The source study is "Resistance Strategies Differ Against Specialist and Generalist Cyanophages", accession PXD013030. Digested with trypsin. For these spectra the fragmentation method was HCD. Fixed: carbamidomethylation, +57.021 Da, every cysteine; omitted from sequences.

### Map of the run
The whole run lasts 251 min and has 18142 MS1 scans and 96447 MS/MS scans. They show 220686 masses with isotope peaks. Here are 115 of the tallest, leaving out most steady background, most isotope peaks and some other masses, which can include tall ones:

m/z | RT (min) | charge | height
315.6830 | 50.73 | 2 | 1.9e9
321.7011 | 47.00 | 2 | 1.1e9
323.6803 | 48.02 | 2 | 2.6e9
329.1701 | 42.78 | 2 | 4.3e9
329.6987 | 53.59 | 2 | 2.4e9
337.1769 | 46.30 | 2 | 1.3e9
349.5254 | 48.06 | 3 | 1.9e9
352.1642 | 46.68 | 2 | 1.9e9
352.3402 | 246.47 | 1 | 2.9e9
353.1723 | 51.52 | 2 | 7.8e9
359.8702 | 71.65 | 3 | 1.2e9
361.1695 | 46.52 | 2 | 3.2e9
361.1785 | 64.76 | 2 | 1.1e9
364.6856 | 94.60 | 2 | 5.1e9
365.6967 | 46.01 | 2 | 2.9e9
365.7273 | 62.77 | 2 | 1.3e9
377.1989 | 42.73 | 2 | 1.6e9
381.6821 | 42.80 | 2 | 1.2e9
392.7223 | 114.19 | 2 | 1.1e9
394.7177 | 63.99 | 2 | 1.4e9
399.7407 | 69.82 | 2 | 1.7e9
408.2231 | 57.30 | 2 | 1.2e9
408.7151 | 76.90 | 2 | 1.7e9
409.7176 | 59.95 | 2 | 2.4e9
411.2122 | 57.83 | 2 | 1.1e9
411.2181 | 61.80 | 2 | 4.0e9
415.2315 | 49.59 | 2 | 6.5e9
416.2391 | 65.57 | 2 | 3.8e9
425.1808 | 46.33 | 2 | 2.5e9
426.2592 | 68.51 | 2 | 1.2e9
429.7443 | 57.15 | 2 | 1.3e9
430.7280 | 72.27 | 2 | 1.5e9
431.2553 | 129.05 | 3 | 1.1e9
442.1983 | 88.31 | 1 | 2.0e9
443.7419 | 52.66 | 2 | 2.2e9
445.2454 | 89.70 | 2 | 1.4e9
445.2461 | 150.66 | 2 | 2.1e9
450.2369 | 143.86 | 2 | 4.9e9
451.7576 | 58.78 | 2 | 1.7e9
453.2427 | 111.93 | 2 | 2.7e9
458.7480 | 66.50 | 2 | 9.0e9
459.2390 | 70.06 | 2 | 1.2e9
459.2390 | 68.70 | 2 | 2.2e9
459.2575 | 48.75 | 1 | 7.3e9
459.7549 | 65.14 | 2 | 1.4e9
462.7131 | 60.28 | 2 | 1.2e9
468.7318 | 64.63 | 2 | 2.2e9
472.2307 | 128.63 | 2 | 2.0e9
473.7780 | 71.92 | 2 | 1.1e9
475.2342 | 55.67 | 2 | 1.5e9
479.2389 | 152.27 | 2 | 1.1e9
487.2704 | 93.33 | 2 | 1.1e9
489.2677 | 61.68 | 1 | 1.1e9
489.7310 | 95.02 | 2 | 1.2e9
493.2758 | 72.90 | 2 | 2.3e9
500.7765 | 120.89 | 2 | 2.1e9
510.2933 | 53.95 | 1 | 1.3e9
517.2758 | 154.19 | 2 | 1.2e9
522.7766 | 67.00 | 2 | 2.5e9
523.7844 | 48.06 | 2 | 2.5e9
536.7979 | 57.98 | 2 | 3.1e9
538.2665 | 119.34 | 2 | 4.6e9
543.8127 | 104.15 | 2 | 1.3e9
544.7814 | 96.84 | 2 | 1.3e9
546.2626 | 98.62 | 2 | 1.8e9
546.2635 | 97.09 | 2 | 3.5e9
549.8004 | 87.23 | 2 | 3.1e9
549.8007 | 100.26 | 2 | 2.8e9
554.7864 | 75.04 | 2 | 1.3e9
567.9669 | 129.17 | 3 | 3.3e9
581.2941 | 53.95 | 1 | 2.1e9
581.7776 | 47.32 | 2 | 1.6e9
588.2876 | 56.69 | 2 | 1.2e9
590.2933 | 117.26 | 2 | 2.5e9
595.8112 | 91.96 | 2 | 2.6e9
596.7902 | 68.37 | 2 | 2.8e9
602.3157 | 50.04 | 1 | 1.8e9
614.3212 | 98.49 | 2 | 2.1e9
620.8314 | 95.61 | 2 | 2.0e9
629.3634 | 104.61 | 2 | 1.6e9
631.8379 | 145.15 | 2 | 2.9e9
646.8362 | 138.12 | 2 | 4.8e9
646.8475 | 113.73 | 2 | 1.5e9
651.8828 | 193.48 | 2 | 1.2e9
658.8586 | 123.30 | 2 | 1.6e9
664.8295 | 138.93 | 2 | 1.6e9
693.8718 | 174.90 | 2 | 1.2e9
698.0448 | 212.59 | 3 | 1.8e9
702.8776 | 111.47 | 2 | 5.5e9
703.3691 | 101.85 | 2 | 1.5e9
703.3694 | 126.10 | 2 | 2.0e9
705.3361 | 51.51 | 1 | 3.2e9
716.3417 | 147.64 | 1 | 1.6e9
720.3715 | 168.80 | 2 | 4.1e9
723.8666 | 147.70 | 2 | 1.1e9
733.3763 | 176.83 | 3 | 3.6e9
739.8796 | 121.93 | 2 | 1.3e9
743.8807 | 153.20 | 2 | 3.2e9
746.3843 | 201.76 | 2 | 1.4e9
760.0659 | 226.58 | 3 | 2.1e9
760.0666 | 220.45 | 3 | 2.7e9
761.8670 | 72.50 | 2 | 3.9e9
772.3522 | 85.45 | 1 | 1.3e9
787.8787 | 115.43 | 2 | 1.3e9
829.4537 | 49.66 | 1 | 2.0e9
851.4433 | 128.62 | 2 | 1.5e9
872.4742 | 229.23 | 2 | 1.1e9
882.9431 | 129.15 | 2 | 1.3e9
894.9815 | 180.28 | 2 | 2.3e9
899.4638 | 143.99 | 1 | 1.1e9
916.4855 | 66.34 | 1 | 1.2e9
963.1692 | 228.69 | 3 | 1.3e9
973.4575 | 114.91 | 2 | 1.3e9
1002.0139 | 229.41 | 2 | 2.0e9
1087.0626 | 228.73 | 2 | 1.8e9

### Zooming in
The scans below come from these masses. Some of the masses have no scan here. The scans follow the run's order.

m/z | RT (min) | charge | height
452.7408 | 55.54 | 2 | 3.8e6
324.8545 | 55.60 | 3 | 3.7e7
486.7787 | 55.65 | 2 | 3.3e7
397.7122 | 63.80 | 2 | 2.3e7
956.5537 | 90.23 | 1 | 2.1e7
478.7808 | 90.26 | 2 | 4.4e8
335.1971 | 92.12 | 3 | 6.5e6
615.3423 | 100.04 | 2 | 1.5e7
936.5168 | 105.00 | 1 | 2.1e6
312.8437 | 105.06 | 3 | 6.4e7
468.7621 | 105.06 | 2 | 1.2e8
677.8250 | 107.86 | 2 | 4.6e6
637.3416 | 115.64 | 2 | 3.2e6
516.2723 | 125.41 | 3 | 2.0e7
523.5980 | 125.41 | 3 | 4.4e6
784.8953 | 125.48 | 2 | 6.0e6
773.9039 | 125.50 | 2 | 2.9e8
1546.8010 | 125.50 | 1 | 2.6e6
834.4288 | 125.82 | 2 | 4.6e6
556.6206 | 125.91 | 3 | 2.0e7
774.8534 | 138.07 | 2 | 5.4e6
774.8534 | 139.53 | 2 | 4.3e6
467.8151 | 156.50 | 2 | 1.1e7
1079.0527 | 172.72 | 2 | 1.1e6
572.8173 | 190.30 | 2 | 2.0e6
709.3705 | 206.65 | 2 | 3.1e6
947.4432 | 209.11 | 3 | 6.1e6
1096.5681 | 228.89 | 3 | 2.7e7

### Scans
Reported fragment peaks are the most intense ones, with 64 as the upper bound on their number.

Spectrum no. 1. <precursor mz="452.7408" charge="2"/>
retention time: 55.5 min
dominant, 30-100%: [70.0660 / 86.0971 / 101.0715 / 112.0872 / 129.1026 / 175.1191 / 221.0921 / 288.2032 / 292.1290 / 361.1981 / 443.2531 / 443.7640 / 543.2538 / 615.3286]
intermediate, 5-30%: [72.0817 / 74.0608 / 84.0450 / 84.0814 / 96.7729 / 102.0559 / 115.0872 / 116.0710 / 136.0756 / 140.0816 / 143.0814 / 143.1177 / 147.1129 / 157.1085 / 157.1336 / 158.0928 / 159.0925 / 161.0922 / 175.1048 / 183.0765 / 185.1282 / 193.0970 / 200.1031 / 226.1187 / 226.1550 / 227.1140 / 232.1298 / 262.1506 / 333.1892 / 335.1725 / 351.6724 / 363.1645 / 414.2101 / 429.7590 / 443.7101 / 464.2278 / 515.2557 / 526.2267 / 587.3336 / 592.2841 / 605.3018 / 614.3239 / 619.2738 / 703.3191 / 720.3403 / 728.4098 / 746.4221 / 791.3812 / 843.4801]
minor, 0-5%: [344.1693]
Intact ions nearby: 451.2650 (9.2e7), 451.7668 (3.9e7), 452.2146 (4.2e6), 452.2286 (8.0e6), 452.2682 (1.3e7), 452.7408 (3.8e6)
Fragment ions:
- 175.1191: y1
- 262.1506: y2
- 333.1892: y3
- 464.2278: y4
- 592.2841: y5
- 720.3403: y6
- 791.3812: y7
- 185.1282: b2
- 157.1085: y1-H2O
- 158.0928: y1-NH3
- 703.3191: y6-NH3
- 351.6724: y6-H2O++
- 157.1336: a2
- 84.0450: imm(Q-NH3)
- 86.0971: imm(L/I)
- 101.0715: imm(Q)
- 112.0872: imm(R-NH3)
Leading candidate: LAQQMASR, 99%

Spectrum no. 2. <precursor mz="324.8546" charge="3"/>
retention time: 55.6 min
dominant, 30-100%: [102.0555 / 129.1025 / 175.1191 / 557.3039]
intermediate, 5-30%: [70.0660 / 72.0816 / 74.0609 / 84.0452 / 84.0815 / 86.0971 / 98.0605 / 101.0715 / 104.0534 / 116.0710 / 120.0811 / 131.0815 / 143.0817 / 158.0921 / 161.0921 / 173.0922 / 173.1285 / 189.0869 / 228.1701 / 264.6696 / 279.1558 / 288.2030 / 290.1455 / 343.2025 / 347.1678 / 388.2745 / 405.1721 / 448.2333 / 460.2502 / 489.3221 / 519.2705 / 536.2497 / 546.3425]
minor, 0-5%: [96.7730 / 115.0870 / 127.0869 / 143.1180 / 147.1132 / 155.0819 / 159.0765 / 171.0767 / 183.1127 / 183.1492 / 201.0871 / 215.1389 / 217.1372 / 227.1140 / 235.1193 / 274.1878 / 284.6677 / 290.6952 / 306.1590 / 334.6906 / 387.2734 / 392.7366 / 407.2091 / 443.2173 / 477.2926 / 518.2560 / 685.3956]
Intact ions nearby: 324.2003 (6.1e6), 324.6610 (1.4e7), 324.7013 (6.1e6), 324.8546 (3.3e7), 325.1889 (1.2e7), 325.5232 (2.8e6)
Fragment ions:
- 175.1191: y1
- 290.1455: y2
- 347.1678: y3
- 460.2502: y4
- 557.3039: y5
- 279.1558: y5++
- 685.3956: y6
- 343.2025: y6++
- 392.7366: y7++
- 189.0869: b2
- 158.0921: y1-NH3
- 334.6906: y6-NH3++
- 171.0767: b2-H2O
- 161.0921: a2
- 70.0660: imm(P)
- 72.0816: imm(V)
- 74.0609: imm(T)
- 84.0815: imm(K-NH3)
- 86.0971: imm(L/I)
Leading candidate: STVKPLGDR, 99%

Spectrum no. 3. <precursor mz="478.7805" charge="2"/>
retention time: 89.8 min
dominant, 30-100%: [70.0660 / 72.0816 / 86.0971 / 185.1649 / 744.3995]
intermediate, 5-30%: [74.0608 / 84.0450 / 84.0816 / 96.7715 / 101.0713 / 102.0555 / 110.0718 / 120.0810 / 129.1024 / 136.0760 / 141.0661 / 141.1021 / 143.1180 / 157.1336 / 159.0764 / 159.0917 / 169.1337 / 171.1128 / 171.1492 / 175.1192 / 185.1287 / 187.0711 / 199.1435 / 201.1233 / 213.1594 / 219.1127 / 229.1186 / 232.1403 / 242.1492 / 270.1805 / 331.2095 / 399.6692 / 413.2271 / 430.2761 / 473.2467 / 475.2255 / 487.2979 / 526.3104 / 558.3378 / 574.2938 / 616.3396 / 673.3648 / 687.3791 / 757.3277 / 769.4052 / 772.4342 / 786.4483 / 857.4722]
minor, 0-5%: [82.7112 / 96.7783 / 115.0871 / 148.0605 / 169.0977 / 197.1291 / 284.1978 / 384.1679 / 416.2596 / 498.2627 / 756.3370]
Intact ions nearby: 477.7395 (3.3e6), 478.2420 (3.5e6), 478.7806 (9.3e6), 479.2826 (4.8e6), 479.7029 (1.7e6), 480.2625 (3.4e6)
Fragment ions:
- 175.1192: y1
- 416.2596: y4
- 487.2979: y5
- 616.3396: y6
- 687.3791: y7
- 744.3995: y8
- 213.1594: b2
- 270.1805: b3
- 185.1649: a2
- 143.1180: internal-LG-CO
- 171.1128: internal-LG
- 242.1492: internal-LGA
- 72.0816: imm(V)
- 84.0450: imm(E-H2O)
- 86.0971: imm(L/I)
- 102.0555: imm(E)
Leading candidate: VLGAEAAAVR, 98%
Likely co-fragmented peptide: AIVVVGNER/2 at m/z 478.78, with b2 185.1287, b3 284.1978, y4 475.2255, y5 574.2938, y6 673.3648, y7 772.4342

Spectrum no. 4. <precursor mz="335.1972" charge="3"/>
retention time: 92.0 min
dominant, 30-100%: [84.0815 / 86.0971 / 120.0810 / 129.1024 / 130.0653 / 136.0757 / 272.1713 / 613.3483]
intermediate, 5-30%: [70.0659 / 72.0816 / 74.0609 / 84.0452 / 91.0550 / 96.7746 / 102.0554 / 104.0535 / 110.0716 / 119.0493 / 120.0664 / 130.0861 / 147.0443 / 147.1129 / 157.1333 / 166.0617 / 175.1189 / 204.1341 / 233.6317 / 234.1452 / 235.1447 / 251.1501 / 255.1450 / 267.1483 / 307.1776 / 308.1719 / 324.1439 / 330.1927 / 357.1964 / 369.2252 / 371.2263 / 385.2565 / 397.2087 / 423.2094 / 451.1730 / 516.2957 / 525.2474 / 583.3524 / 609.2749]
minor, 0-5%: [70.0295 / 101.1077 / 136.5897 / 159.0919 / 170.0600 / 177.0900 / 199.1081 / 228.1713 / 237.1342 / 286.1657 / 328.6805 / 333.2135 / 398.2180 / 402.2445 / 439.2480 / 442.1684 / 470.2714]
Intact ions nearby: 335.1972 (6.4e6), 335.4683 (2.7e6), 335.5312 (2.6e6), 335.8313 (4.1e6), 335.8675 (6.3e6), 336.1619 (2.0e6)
Fragment ions:
- 175.1189: y1
- 272.1713: y2
- 136.5897: y2++
- 385.2565: y3
- 516.2957: y4
- 613.3483: y5
- 307.1776: y5++
- 371.2263: y6++
- 255.1450: y2-NH3
- 470.2714: b4-H2O
- 235.1447: a2
- 228.1713: internal-VK
- 357.1964: internal-KPM
- 70.0659: imm(P)
- 72.0816: imm(V)
- 84.0815: imm(K-NH3)
- 86.0971: imm(L/I)
- 101.1077: imm(K)
- 104.0535: imm(M)
- 136.0757: imm(Y)
Leading candidate: YVKPMLPR, 99%

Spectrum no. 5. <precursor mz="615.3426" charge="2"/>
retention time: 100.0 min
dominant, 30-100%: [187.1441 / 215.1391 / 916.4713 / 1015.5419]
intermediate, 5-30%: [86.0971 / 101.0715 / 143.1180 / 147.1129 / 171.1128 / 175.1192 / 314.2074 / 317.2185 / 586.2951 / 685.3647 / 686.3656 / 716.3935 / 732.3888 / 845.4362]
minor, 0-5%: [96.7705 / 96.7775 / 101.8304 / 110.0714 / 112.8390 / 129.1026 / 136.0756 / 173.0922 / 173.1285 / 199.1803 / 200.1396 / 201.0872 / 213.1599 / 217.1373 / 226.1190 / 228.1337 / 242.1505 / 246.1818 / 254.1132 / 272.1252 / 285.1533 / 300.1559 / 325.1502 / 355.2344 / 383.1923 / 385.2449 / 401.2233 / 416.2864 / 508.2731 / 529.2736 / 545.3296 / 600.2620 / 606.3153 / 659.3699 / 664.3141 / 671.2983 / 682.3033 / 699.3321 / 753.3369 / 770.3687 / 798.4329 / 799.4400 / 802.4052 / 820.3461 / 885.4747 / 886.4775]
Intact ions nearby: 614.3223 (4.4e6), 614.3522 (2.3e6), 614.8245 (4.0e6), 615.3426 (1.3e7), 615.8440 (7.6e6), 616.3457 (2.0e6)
Fragment ions:
- 147.1129: y1
- 246.1818: y2
- 317.2185: y3
- 416.2864: y4
- 545.3296: y5
- 659.3699: y6
- 716.3935: y7
- 845.4362: y8
- 916.4713: y9
- 1015.5419: y10
- 508.2731: y10++
- 215.1391: b2
- 314.2074: b3
- 385.2449: b4
- 129.1026: y1-H2O
- 187.1441: a2
- 143.1180: internal-VA-CO
- 171.1128: internal-VA
- 173.0922: internal-AE-CO
- 201.0872: internal-AE
- 213.1599: internal-IV
- 300.1559: internal-VAE
- 86.0971: imm(L/I)
Leading candidate: TIVAEGNEVAVK, 99%

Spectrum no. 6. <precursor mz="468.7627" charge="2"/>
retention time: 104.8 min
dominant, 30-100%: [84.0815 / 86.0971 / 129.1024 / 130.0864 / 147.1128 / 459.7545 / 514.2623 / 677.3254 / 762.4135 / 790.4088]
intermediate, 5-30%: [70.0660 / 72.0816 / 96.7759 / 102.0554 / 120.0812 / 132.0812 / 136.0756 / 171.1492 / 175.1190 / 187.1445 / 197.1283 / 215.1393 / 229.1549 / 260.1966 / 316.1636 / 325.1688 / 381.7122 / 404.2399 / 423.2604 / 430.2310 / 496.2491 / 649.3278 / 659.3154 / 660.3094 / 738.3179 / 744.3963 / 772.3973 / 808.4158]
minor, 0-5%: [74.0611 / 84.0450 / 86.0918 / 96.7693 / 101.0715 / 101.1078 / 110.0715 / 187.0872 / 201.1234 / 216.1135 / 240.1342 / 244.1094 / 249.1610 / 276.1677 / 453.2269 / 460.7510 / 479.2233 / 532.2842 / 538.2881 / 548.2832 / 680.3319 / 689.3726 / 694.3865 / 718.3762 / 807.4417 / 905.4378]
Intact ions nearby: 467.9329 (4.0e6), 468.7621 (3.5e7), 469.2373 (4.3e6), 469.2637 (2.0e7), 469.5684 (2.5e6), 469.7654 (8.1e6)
Fragment ions:
- 147.1128: y1
- 260.1966: y2
- 423.2604: y3
- 538.2881: y4
- 694.3865: y5
- 404.2399: y6++
- 514.2623: b4
- 677.3254: b5
- 790.4088: b6
- 129.1024: y1-H2O
- 130.0864: y1-NH3
- 496.2491: b4-H2O
- 659.3154: b5-H2O
- 772.3973: b6-H2O
- 102.0554: a1
- 215.1393: a2
- 649.3278: a5
- 762.4135: a6
- 459.7545: precursor-H2O++
- 548.2832: internal-LRDY
- 84.0450: imm(E-H2O)
- 84.0815: imm(K-NH3)
- 86.0971: imm(L/I)
- 101.1078: imm(K)
- 136.0756: imm(Y)
Leading candidate: ELRDYLK, 99%

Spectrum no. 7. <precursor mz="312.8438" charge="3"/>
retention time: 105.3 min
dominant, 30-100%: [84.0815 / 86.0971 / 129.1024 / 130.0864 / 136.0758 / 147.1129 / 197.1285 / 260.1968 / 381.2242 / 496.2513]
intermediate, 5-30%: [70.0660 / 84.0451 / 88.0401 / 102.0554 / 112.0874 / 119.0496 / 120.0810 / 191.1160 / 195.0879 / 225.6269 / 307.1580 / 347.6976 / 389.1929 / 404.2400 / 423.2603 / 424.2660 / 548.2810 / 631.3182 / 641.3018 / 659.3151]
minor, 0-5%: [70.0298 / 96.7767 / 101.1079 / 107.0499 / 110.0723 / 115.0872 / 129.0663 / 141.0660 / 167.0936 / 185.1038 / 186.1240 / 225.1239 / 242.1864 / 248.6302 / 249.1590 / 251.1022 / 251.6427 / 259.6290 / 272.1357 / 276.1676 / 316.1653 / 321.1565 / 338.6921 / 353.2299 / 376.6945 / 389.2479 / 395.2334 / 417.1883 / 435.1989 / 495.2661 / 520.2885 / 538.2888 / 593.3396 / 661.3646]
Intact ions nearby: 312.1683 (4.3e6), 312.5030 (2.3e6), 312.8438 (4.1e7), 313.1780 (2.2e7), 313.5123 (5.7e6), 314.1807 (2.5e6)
The same neutral mass as scan 6, at another charge and at about the same time. The peaks in common include scan 6's y1, y2, y3, y4 and y6++.
Fragment ions:
- 147.1129: y1
- 260.1968: y2
- 423.2603: y3
- 538.2888: y4
- 347.6976: y5++
- 404.2400: y6++
- 129.1024: y1-H2O
- 130.0864: y1-NH3
- 242.1864: y2-H2O
- 338.6921: y5-H2O++
- 395.2334: y6-H2O++
- 225.1239: b2-H2O
- 381.2242: b3-H2O
- 191.1160: b3-H2O++
- 496.2513: b4-H2O
- 248.6302: b4-H2O++
- 659.3151: b5-H2O
- 102.0554: a1
- 272.1357: internal-RD
- 435.1989: internal-RDY
- 548.2810: internal-LRDY
- 84.0451: imm(E-H2O)
- 84.0815: imm(K-NH3)
- 86.0971: imm(L/I)
- 88.0401: imm(D)
- 101.1079: imm(K)
- 112.0874: imm(R-NH3)
- 136.0758: imm(Y)
Leading candidate: ELRDYLK, 99%

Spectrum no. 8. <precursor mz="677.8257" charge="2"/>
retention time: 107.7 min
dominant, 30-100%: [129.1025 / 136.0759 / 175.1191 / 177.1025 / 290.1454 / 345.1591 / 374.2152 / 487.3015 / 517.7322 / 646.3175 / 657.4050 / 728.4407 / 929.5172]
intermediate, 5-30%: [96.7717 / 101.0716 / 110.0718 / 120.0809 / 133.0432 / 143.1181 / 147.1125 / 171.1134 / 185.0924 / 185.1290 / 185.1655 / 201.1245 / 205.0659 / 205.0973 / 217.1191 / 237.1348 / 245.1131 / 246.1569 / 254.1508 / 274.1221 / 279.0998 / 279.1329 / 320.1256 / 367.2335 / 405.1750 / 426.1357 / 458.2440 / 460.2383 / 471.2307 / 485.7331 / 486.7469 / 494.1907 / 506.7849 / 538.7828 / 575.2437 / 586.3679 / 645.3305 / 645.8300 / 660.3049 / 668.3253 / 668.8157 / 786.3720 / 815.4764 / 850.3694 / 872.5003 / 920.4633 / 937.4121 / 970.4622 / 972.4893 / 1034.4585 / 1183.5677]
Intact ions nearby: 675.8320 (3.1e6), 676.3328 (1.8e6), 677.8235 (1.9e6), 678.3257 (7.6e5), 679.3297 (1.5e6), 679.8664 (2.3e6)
Fragment ions:
- 175.1191: y1
- 246.1569: y2
- 374.2152: y4
- 487.3015: y5
- 586.3679: y6
- 657.4050: y7
- 728.4407: y8
- 815.4764: y9
- 872.5003: y10
- 929.5172: y11
- 538.7828: y12++
- 279.0998: b2
- 426.1357: b3
- 506.7849: y12-CH4SO++
- 645.8300: precursor-CH4SO++
- 668.8157: precursor-H2O++
- 136.0759: imm(Y)
Leading candidate: YDM(+15.99)GGSAAVIGAAR, 50%; alternatively YDM(+15.99)GGSAAVLGAAR, 50%
I/L variants: identical fragment masses.

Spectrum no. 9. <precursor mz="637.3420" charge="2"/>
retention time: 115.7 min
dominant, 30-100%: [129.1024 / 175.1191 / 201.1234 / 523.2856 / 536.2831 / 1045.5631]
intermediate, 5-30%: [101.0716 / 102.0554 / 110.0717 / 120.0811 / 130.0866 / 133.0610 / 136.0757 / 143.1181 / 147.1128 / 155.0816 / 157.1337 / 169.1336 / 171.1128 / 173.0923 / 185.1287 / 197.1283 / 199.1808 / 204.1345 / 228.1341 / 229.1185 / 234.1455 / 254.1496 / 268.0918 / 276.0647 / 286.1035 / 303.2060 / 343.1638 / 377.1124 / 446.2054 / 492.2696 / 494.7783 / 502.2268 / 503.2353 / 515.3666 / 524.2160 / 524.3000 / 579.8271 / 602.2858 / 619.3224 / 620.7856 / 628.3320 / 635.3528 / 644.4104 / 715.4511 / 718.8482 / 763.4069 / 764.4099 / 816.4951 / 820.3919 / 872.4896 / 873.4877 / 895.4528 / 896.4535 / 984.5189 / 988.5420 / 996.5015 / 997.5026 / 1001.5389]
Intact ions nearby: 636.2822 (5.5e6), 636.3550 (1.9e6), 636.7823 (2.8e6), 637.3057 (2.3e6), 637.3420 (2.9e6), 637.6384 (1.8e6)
Fragment ions:
- 175.1191: y1
- 515.3666: y4
- 644.4104: y5
- 715.4511: y6
- 816.4951: y7
- 988.5420: y9
- 494.7783: y9++
- 1045.5631: y10
- 523.2856: y10++
- 579.8271: y11++
- 229.1185: b2
- 343.1638: b4
- 201.1234: a2
- 628.3320: precursor-H2O++
- 228.1341: internal-LGG
- 102.0554: imm(E)
Leading candidate: DLGGDTAELVKR, 99%

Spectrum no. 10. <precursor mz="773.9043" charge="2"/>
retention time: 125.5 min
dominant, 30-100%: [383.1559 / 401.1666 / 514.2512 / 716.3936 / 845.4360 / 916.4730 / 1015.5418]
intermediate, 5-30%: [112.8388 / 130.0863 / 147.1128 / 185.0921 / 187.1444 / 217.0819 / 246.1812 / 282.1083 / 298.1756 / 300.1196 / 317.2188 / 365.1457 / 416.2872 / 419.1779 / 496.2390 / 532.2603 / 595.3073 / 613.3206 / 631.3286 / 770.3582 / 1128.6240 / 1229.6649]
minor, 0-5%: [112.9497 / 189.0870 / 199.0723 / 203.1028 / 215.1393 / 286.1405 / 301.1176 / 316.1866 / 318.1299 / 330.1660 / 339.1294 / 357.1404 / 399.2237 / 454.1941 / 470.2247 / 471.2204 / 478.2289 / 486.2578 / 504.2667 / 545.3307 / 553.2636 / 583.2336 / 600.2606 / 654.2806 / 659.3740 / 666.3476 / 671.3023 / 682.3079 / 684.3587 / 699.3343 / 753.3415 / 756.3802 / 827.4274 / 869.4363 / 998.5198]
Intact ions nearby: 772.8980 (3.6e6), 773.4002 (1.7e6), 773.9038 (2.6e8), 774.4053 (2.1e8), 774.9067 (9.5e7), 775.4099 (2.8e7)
Relative to scan 5, this peptide measures about 317.12 Da heavier. Recurring here: that scan's y3, y4, y5, y6, y7, y8, y9 and y10. Moved by the same mass: that scan's b2 to 532.2603 (b5 here), b3 to 631.3286 (b6 here).
Fragment ions:
- 147.1128: y1
- 246.1812: y2
- 317.2188: y3
- 416.2872: y4
- 545.3307: y5
- 659.3740: y6
- 716.3936: y7
- 845.4360: y8
- 916.4730: y9
- 1015.5418: y10
- 1128.6240: y11
- 1229.6649: y12
- 217.0819: b2
- 318.1299: b3
- 419.1779: b4
- 532.2603: b5
- 631.3286: b6
- 130.0863: y1-NH3
- 827.4274: y8-H2O
- 998.5198: y10-NH3
- 199.0723: b2-H2O
- 300.1196: b3-H2O
- 401.1666: b4-H2O
- 514.2512: b5-H2O
- 613.3206: b6-H2O
- 684.3587: b7-H2O
- 189.0870: a2
- 504.2667: a5
- 185.0921: internal-TT-H2O
- 187.1444: internal-TI-CO
- 203.1028: internal-TT
- 215.1393: internal-TI
- 298.1756: internal-TTI-H2O
- 316.1866: internal-TTI
- 399.2237: internal-EVAV
Leading candidate: DTTTIVAEGNEVAVK, 99%

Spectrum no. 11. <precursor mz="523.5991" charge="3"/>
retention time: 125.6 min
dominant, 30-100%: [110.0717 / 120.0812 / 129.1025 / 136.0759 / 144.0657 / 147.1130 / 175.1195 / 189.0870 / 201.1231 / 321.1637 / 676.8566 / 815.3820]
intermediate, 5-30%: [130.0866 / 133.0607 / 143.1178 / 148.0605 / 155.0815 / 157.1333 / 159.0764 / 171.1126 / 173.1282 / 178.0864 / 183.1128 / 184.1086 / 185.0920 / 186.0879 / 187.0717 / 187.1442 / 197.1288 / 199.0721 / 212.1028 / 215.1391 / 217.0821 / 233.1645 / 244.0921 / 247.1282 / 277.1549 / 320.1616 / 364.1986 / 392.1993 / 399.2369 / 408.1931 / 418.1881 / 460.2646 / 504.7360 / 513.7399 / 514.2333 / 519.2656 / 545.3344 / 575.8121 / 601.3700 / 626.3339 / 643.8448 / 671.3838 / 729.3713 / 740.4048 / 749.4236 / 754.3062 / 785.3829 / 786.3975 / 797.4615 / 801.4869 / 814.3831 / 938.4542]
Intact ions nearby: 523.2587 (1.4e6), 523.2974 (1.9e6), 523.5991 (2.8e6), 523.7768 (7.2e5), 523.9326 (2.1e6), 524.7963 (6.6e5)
Against scan 10, the neutral mass is about 21.98 Da heavier. Recurring here: that scan's b2, y1 and y5. Shifted by that mass: that scan's y9 to 938.4542.
Fragment ions:
- 147.1130: y1
- 545.3344: y5
- 938.4542: y9
- 519.2656: y10++
- 575.8121: y11++
- 626.3339: y12++
- 676.8566: y13++
- 217.0821: b2
- 129.1025: y1-H2O
- 130.0866: y1-NH3
- 199.0721: b2-H2O
- 189.0870: a2
Leading candidate: DTTTIVAEGNEVAVK with a sodium ion in place of a proton (+21.982 Da); the site is not settled, 90%

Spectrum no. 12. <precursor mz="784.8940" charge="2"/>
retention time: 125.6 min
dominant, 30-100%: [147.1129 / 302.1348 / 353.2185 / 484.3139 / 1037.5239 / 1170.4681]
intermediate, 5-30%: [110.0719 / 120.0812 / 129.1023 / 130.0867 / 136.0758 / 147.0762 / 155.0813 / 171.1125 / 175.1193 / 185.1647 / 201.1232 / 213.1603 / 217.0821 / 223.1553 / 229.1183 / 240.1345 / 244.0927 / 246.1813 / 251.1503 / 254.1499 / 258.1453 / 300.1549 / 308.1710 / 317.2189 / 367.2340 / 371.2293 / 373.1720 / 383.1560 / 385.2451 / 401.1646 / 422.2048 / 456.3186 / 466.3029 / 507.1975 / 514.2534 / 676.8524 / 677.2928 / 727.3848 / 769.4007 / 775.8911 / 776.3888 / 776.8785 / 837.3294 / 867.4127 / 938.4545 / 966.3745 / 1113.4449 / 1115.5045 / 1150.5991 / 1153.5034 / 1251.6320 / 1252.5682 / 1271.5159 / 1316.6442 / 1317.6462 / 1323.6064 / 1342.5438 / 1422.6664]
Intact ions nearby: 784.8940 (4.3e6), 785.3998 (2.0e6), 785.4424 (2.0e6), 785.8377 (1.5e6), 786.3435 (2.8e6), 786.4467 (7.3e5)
Same neutral mass as scan 11, in a different charge state and at about the same time. The peaks in common include that scan's b2, y1, y9 and y13++.
Fragment ions:
- 147.1129: y1
- 246.1813: y2
- 317.2189: y3
- 867.4127: y8
- 938.4545: y9
- 1037.5239: y10
- 1150.5991: y11
- 676.8524: y13++
- 727.3848: y14++
- 217.0821: b2
- 1153.5034: b11
- 1252.5682: b12
- 1323.6064: b13
- 1422.6664: b14
- 129.1023: y1-H2O
- 130.0867: y1-NH3
- 401.1646: b4-H2O
- 514.2534: b5-H2O
- 775.8911: precursor-H2O++
- 776.3888: precursor-NH3++
- 300.1549: internal-EVA
- 385.2451: internal-TIVA
Leading candidate: DTTTIVAEGNEVAVK and a sodium ion in place of a proton (+21.982 Da), position not fixed by the fragments, 90%

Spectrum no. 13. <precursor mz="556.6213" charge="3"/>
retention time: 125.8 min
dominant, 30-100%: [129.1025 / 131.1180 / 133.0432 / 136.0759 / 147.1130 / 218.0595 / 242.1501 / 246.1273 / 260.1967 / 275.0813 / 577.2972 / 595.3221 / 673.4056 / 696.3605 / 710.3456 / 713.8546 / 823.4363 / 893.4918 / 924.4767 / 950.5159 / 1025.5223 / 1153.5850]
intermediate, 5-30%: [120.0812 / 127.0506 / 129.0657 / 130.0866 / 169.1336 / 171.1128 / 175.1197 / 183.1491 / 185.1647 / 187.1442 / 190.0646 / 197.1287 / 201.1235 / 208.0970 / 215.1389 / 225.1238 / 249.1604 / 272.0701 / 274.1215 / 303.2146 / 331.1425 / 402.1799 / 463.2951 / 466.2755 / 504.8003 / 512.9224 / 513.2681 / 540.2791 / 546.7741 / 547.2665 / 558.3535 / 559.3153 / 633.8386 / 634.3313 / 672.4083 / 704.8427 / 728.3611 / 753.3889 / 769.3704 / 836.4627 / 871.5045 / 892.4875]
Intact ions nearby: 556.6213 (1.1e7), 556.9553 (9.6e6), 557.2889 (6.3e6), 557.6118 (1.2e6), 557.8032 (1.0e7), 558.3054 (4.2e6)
Fragment ions:
- 147.1130: y1
- 303.2146: y2
- 466.2755: y3
- 595.3221: y4
- 710.3456: y5
- 823.4363: y6
- 924.4767: y7
- 1025.5223: y8
- 513.2681: y8++
- 1153.5850: y10
- 577.2972: y10++
- 633.8386: y11++
- 713.8546: y12++
- 242.1501: b2
- 402.1799: b3
- 129.1025: y1-H2O
- 130.0866: y1-NH3
- 540.2791: y9-NH3++
- 704.8427: y12-H2O++
- 769.3704: y13-NH3++
- 225.1238: b2-NH3
- 129.0657: internal-GA
- 171.1128: internal-IG
- 187.1442: internal-TL-CO
- 197.1287: internal-TL-H2O
- 215.1389: internal-TL
- 246.1273: internal-CI-CO
- 274.1215: internal-CI
- 331.1425: internal-CIG
- 133.0432: imm(C(cam))
- 136.0759: imm(Y)
Leading candidate: LQCIGATTLDEYRK, 99%

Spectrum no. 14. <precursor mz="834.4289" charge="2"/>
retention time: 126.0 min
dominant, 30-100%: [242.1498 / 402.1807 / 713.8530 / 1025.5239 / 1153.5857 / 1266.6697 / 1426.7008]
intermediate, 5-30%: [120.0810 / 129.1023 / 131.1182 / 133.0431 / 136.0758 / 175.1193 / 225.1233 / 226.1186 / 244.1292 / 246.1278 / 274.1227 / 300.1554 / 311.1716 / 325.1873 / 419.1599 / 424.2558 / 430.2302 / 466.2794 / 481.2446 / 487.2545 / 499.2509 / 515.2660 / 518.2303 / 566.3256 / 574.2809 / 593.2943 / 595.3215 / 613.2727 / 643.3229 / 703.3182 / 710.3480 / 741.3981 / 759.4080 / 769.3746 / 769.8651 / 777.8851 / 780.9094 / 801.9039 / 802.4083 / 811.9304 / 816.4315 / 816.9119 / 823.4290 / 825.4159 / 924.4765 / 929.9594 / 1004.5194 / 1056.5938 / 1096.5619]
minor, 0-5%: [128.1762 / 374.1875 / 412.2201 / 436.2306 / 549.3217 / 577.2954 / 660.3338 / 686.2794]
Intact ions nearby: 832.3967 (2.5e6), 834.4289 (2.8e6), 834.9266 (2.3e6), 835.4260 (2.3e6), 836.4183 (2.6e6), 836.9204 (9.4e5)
The same neutral mass as scan 13, in a different charge state and at about the same time. Shared peaks include scan 13's y4, y5, y6, y7, y8, y10, y10++ and y12++.
Fragment ions:
- 466.2794: y3
- 595.3215: y4
- 710.3480: y5
- 823.4290: y6
- 924.4765: y7
- 1025.5239: y8
- 1096.5619: y9
- 1153.5857: y10
- 577.2954: y10++
- 1266.6697: y11
- 1426.7008: y12
- 713.8530: y12++
- 777.8851: y13++
- 242.1498: b2
- 402.1807: b3
- 515.2660: b4
- 643.3229: b6
- 129.1023: y1-H2O
- 769.3746: y13-NH3++
- 225.1233: b2-NH3
- 374.1875: a3
- 825.4159: precursor-H2O++
- 246.1278: internal-CI-CO
- 274.1227: internal-CI
- 133.0431: imm(C(cam))
- 136.0758: imm(Y)
Leading candidate: LQCIGATTLDEYRK, 99%

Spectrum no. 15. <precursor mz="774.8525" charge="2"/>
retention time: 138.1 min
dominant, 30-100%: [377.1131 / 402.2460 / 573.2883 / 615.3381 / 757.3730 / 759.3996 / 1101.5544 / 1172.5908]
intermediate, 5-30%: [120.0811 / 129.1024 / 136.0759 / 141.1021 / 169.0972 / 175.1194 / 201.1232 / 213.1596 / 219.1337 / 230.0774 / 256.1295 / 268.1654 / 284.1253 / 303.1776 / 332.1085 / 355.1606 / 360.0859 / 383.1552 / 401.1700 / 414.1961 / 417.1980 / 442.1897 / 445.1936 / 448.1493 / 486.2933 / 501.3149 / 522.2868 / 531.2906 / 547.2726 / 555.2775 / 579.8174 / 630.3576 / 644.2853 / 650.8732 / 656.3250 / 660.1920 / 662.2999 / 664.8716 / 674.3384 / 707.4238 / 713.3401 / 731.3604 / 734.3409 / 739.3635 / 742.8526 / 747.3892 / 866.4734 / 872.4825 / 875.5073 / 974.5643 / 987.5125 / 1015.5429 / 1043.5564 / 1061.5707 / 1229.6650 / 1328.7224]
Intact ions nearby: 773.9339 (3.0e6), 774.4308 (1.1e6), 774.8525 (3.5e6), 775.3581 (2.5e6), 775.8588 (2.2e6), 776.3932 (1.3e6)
Fragment ions:
- 175.1194: y1
- 303.1776: y2
- 402.2460: y3
- 759.3996: y6
- 872.4825: y7
- 987.5125: y8
- 1101.5544: y9
- 1172.5908: y10
- 230.0774: b2
- 377.1131: b3
- 448.1493: b4
- 360.0859: b3-NH3
- 660.1920: b6-NH3
- 742.8526: precursor-CH4SO++
- 414.1961: internal-ANDI
Leading candidate: DNM(+15.99)ANDIN(+0.98)EIVQR, 90%

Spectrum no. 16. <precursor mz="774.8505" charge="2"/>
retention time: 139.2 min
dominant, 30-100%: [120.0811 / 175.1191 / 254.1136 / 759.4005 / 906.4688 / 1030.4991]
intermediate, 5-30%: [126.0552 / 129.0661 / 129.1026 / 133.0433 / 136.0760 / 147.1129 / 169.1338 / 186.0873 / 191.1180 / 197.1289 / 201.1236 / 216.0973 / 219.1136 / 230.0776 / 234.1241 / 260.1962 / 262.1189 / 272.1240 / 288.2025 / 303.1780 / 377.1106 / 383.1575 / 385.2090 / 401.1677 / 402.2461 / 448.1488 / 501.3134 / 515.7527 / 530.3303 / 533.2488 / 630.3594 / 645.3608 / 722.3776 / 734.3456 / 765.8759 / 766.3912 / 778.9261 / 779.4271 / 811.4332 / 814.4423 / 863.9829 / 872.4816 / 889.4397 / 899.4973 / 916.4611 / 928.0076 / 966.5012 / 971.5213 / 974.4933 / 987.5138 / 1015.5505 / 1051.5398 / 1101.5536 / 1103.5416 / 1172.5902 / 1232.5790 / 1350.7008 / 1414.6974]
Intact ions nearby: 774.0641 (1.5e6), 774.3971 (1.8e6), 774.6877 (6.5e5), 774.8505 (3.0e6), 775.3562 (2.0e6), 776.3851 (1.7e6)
The same precursor as scan 15. The peaks in common include that scan's y1, y2, y3, y6, y7, y8, y9 and y10.
Fragment ions:
- 175.1191: y1
- 303.1780: y2
- 402.2461: y3
- 759.4005: y6
- 872.4816: y7
- 987.5138: y8
- 1101.5536: y9
- 1172.5902: y10
- 230.0776: b2
- 377.1106: b3
- 448.1488: b4
Leading candidate: DNM(+15.99)ANDIN(+0.98)EIVQR, 50%

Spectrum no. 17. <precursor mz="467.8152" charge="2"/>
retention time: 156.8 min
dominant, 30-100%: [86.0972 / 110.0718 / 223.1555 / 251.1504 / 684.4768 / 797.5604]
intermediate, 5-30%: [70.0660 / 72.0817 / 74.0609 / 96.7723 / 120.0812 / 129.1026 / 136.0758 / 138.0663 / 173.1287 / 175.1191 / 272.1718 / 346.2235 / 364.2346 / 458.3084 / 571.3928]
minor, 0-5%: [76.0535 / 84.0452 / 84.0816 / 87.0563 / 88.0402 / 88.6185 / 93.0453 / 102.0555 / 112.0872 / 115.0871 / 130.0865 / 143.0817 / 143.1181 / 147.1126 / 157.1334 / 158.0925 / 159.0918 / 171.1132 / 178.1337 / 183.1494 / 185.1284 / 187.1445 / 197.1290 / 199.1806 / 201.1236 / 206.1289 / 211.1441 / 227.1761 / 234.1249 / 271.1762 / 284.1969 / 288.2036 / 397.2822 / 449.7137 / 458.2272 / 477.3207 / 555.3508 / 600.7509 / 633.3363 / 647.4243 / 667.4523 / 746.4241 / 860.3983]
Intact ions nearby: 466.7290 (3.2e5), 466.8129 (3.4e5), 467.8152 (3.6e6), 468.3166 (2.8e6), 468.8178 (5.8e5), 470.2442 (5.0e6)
Fragment ions:
- 175.1191: y1
- 288.2036: y2
- 458.3084: y4
- 571.3928: y5
- 684.4768: y6
- 797.5604: y7
- 251.1504: b2
- 364.2346: b3
- 477.3207: b4
- 647.4243: b6
- 158.0925: y1-NH3
- 271.1762: y2-NH3
- 667.4523: y6-NH3
- 346.2235: b3-H2O
- 223.1555: a2
- 143.1181: internal-LG-CO
- 171.1132: internal-LG
- 199.1806: internal-LL-CO
- 227.1761: internal-LL
- 284.1969: internal-LLG
- 397.2822: internal-LLLG
- 86.0972: imm(L/I)
- 110.0718: imm(H)
- 112.0872: imm(R-NH3)
Leading candidate: HLLLGLIR, 99%

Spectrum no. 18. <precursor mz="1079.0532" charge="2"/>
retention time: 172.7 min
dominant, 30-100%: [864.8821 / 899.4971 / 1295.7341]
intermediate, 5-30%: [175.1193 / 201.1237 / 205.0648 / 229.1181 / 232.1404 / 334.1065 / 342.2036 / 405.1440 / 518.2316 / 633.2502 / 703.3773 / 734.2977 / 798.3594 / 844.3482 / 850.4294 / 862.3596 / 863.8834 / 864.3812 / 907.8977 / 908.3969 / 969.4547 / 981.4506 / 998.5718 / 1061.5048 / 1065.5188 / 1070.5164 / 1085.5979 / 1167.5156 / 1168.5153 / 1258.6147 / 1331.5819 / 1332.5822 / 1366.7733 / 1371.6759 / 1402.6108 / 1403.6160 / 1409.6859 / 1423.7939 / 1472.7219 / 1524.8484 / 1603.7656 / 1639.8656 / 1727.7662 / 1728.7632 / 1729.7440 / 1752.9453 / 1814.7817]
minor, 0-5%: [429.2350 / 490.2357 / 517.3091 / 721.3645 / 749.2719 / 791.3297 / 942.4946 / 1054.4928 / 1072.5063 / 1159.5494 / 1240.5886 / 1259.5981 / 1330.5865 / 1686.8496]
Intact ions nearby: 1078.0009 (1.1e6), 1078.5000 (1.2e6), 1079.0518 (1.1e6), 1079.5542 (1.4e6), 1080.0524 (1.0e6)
Fragment ions:
- 175.1193: y1
- 232.1404: y2
- 517.3091: y5
- 703.3773: y7
- 899.4971: y9
- 998.5718: y10
- 1085.5979: y11
- 1295.7341: y13
- 1366.7733: y14
- 1423.7939: y15
- 1524.8484: y16
- 1639.8656: y17
- 205.0648: b2
- 334.1065: b3
- 518.2316: b5
- 633.2502: b6
- 734.2977: b7
- 791.3297: b8
- 862.3596: b9
- 1072.5063: b11
- 1159.5494: b12
- 1258.6147: b13
- 798.3594: b9-CH4SO
- 844.3482: b9-H2O
- 1054.4928: b11-H2O
- 1240.5886: b13-H2O
- 490.2357: a5
- 1070.5164: precursor-NH3++
- 201.1237: internal-IS
Leading candidate: GM(+15.99)EIADTGAPISVPVGEATLGR, 95%

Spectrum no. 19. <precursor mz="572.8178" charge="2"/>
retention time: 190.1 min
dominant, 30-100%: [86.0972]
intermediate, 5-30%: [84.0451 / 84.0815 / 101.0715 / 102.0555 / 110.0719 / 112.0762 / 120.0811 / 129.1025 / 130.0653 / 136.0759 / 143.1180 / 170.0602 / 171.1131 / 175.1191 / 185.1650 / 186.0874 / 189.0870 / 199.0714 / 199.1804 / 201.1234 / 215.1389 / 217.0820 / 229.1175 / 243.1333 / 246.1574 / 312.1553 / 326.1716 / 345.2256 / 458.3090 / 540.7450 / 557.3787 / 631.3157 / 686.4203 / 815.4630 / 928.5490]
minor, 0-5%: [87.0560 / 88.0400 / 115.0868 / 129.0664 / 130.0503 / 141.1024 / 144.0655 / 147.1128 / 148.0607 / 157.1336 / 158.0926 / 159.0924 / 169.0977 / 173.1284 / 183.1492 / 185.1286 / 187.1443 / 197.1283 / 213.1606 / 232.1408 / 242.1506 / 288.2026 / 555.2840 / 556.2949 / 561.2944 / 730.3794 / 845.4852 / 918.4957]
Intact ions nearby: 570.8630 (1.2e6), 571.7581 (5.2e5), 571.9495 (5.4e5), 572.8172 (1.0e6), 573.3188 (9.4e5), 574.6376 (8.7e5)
Fragment ions:
- 175.1191: y1
- 288.2026: y2
- 345.2256: y3
- 458.3090: y4
- 557.3787: y5
- 686.4203: y6
- 815.4630: y7
- 928.5490: y8
- 217.0820: b2
- 158.0926: y1-NH3
- 199.0714: b2-H2O
- 312.1553: b3-H2O
- 88.0400: a1
- 189.0870: a2
- 143.1180: internal-IG-CO
- 171.1131: internal-IG
- 185.1650: internal-VI-CO
- 187.1443: internal-TL-CO
- 197.1283: internal-TL-H2O
- 201.1234: internal-EV-CO
- 213.1606: internal-VI
- 215.1389: internal-TL
- 229.1175: internal-EV
- 243.1333: internal-LE
- 84.0451: imm(E-H2O)
- 86.0972: imm(L/I)
- 102.0555: imm(E)
Leading candidate: DTLEEVIGLR, 99%

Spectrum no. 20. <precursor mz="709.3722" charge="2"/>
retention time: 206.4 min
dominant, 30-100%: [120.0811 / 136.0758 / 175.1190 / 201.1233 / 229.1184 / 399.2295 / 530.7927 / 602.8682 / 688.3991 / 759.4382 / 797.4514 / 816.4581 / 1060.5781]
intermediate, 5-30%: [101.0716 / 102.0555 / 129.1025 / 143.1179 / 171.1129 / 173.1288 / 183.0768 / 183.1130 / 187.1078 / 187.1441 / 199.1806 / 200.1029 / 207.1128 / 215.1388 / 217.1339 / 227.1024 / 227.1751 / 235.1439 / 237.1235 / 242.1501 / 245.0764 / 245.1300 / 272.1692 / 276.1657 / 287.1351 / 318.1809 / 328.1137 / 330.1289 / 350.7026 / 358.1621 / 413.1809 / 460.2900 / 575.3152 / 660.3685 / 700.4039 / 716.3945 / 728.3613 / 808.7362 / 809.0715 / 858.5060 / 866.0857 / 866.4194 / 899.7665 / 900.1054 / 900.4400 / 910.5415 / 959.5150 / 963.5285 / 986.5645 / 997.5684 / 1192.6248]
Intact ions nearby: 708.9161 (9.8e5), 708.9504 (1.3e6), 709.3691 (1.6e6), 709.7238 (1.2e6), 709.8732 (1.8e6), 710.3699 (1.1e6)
Fragment ions:
- 175.1190: y1
- 276.1657: y2
- 460.2900: y4
- 575.3152: y5
- 688.3991: y6
- 759.4382: y7
- 816.4581: y8
- 963.5285: y9
- 1060.5781: y10
- 530.7927: y10++
- 229.1184: b2
- 358.1621: b3
- 201.1233: a2
- 242.1501: internal-GAL
- 102.0555: imm(E)
- 120.0811: imm(F)
Leading candidate: LDEPFGALDALTR, 99%

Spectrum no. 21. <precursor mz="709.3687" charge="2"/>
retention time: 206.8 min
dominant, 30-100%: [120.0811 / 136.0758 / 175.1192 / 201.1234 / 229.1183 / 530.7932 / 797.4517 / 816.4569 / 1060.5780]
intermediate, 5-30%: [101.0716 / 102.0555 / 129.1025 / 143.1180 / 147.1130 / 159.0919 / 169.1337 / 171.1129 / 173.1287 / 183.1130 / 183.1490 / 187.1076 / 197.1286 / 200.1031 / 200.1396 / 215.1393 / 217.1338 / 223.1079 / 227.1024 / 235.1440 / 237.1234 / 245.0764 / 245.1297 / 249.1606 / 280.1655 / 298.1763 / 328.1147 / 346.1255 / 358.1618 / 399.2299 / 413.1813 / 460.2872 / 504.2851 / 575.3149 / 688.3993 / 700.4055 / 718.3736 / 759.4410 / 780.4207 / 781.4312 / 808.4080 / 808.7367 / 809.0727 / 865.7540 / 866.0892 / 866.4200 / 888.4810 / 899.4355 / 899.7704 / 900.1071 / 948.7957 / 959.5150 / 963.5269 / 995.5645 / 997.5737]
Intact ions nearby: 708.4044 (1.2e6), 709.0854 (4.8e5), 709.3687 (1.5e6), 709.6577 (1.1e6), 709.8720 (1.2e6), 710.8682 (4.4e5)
The same precursor as scan 20 and at about the same time. Recurring here: scan 20's y4, y5, y6, y7, y8, y9, y10 and y10++.
Fragment ions:
- 175.1192: y1
- 460.2872: y4
- 575.3149: y5
- 688.3993: y6
- 759.4410: y7
- 816.4569: y8
- 963.5269: y9
- 1060.5780: y10
- 530.7932: y10++
- 229.1183: b2
- 358.1618: b3
- 201.1234: a2
- 102.0555: imm(E)
- 120.0811: imm(F)
Leading candidate: LDEPFGALDALTR, 99%

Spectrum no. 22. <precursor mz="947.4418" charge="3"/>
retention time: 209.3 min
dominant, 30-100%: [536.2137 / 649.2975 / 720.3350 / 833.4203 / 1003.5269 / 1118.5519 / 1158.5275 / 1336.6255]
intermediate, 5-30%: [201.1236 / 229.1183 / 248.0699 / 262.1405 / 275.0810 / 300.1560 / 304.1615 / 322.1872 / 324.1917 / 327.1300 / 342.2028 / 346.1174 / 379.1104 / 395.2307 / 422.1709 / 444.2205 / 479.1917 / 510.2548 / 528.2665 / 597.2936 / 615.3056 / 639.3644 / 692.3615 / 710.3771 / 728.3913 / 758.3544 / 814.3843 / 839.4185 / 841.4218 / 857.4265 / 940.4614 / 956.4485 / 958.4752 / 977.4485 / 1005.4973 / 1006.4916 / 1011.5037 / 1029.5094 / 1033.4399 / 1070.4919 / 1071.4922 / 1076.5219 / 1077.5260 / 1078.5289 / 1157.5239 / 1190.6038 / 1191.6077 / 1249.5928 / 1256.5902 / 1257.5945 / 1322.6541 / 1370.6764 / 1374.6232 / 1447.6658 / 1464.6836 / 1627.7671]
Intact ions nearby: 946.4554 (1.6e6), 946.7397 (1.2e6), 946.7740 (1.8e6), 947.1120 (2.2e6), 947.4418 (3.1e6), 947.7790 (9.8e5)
Fragment ions:
- 262.1405: y2
- 422.1709: y3
- 479.1917: y4
- 536.2137: y5
- 649.2975: y6
- 720.3350: y7
- 833.4203: y8
- 229.1183: b2
- 342.2028: b3
- 528.2665: b5
- 857.4265: b8
- 958.4752: b9
- 1029.5094: b10
- 1374.6232: b13
- 324.1917: b3-H2O
- 395.2307: b4-H2O
- 510.2548: b5-H2O
- 597.2936: b6-H2O
- 710.3771: b7-H2O
- 839.4185: b8-H2O
- 940.4614: b9-H2O
- 1011.5037: b10-H2O
- 201.1236: a2
- 275.0810: internal-CN
- 300.1560: internal-IAD
- 346.1174: internal-ACN
Leading candidate: EVIADSIETACNAQSM(+15.99)DGVLAIGGCDK, 90%

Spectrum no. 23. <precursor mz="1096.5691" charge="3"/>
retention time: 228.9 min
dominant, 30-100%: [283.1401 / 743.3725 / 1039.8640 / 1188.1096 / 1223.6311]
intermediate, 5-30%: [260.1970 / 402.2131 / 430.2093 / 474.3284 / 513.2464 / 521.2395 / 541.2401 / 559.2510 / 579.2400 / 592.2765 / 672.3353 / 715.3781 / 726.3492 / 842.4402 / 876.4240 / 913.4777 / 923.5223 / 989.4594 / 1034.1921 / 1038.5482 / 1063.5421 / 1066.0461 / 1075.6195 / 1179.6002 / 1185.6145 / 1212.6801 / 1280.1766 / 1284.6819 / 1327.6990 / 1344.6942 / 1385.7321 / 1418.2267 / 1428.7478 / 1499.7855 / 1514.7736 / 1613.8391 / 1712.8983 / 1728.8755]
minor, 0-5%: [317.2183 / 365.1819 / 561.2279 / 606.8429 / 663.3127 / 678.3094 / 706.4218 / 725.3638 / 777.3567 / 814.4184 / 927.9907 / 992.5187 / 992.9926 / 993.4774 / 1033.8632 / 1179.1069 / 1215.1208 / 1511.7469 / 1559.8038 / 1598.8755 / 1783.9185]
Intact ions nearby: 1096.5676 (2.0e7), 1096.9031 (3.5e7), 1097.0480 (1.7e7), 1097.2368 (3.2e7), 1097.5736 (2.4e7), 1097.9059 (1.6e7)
Fragment ions:
- 260.1970: y2
- 1428.7478: y12
- 1499.7855: y13
- 1598.8755: y14
- 1712.8983: y15
- 1783.9185: y16
- 927.9907: y17++
- 992.5187: y18++
- 1066.0461: y19++
- 1188.1096: y21++
- 1223.6311: y22++
- 1280.1766: y23++
- 1344.6942: y24++
- 1418.2267: y25++
- 1039.8640: y28+++
- 1063.5421: y29+++
- 842.4402: b8
- 913.4777: b9
- 1179.1069: y21-H2O++
- 1179.6002: y21-NH3++
- 1215.1208: y22-NH3++
- 283.1401: internal-PGQ
- 430.2093: internal-PGQF
- 521.2395: internal-PFFE
- 559.2510: internal-PGQFE
- 592.2765: internal-PFFEA
- 663.3127: internal-PFFEAA
- 672.3353: internal-PGQFEI
Leading candidate: VAPGQFEIAPFFEAANVASDHQQLIM(+15.99)TVLK, 85%

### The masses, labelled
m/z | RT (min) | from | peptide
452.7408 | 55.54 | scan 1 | LAQQMASR
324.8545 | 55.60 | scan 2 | STVKPLGDR
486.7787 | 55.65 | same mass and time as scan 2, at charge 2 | STVKPLGDR
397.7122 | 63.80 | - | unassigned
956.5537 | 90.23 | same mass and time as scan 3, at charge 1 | VLGAEAAAVR
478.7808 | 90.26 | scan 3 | VLGAEAAAVR
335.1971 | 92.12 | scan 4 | YVKPMLPR
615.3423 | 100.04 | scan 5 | TIVAEGNEVAVK
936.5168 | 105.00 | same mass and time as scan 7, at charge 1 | ELRDYLK
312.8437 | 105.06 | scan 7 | ELRDYLK
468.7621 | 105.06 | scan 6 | ELRDYLK
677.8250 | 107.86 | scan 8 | YDM(+15.99)GGSAAVIGAAR (I or L uncertain)
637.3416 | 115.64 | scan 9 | DLGGDTAELVKR
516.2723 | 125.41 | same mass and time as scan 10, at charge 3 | DTTTIVAEGNEVAVK
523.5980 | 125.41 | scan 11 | DTTTIVAEGNEVAVK, carrying a sodium ion in place of a proton (+21.982 Da) at an undetermined site
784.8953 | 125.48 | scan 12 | DTTTIVAEGNEVAVK and a sodium ion in place of a proton (+21.982 Da), position not fixed by the fragments
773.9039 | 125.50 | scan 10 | DTTTIVAEGNEVAVK
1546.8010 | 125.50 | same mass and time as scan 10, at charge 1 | DTTTIVAEGNEVAVK
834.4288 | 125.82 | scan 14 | LQCIGATTLDEYRK
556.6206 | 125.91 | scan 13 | LQCIGATTLDEYRK
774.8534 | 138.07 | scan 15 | DNM(+15.99)ANDIN(+0.98)EIVQR
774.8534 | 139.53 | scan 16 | DNM(+15.99)ANDIN(+0.98)EIVQR (uncertain)
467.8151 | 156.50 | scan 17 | HLLLGLIR
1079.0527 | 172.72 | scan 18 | GM(+15.99)EIADTGAPISVPVGEATLGR
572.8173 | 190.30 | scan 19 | DTLEEVIGLR
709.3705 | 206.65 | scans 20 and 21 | LDEPFGALDALTR
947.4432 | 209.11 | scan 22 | EVIADSIETACNAQSM(+15.99)DGVLAIGGCDK
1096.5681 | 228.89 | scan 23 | VAPGQFEIAPFFEAANVASDHQQLIM(+15.99)TVLK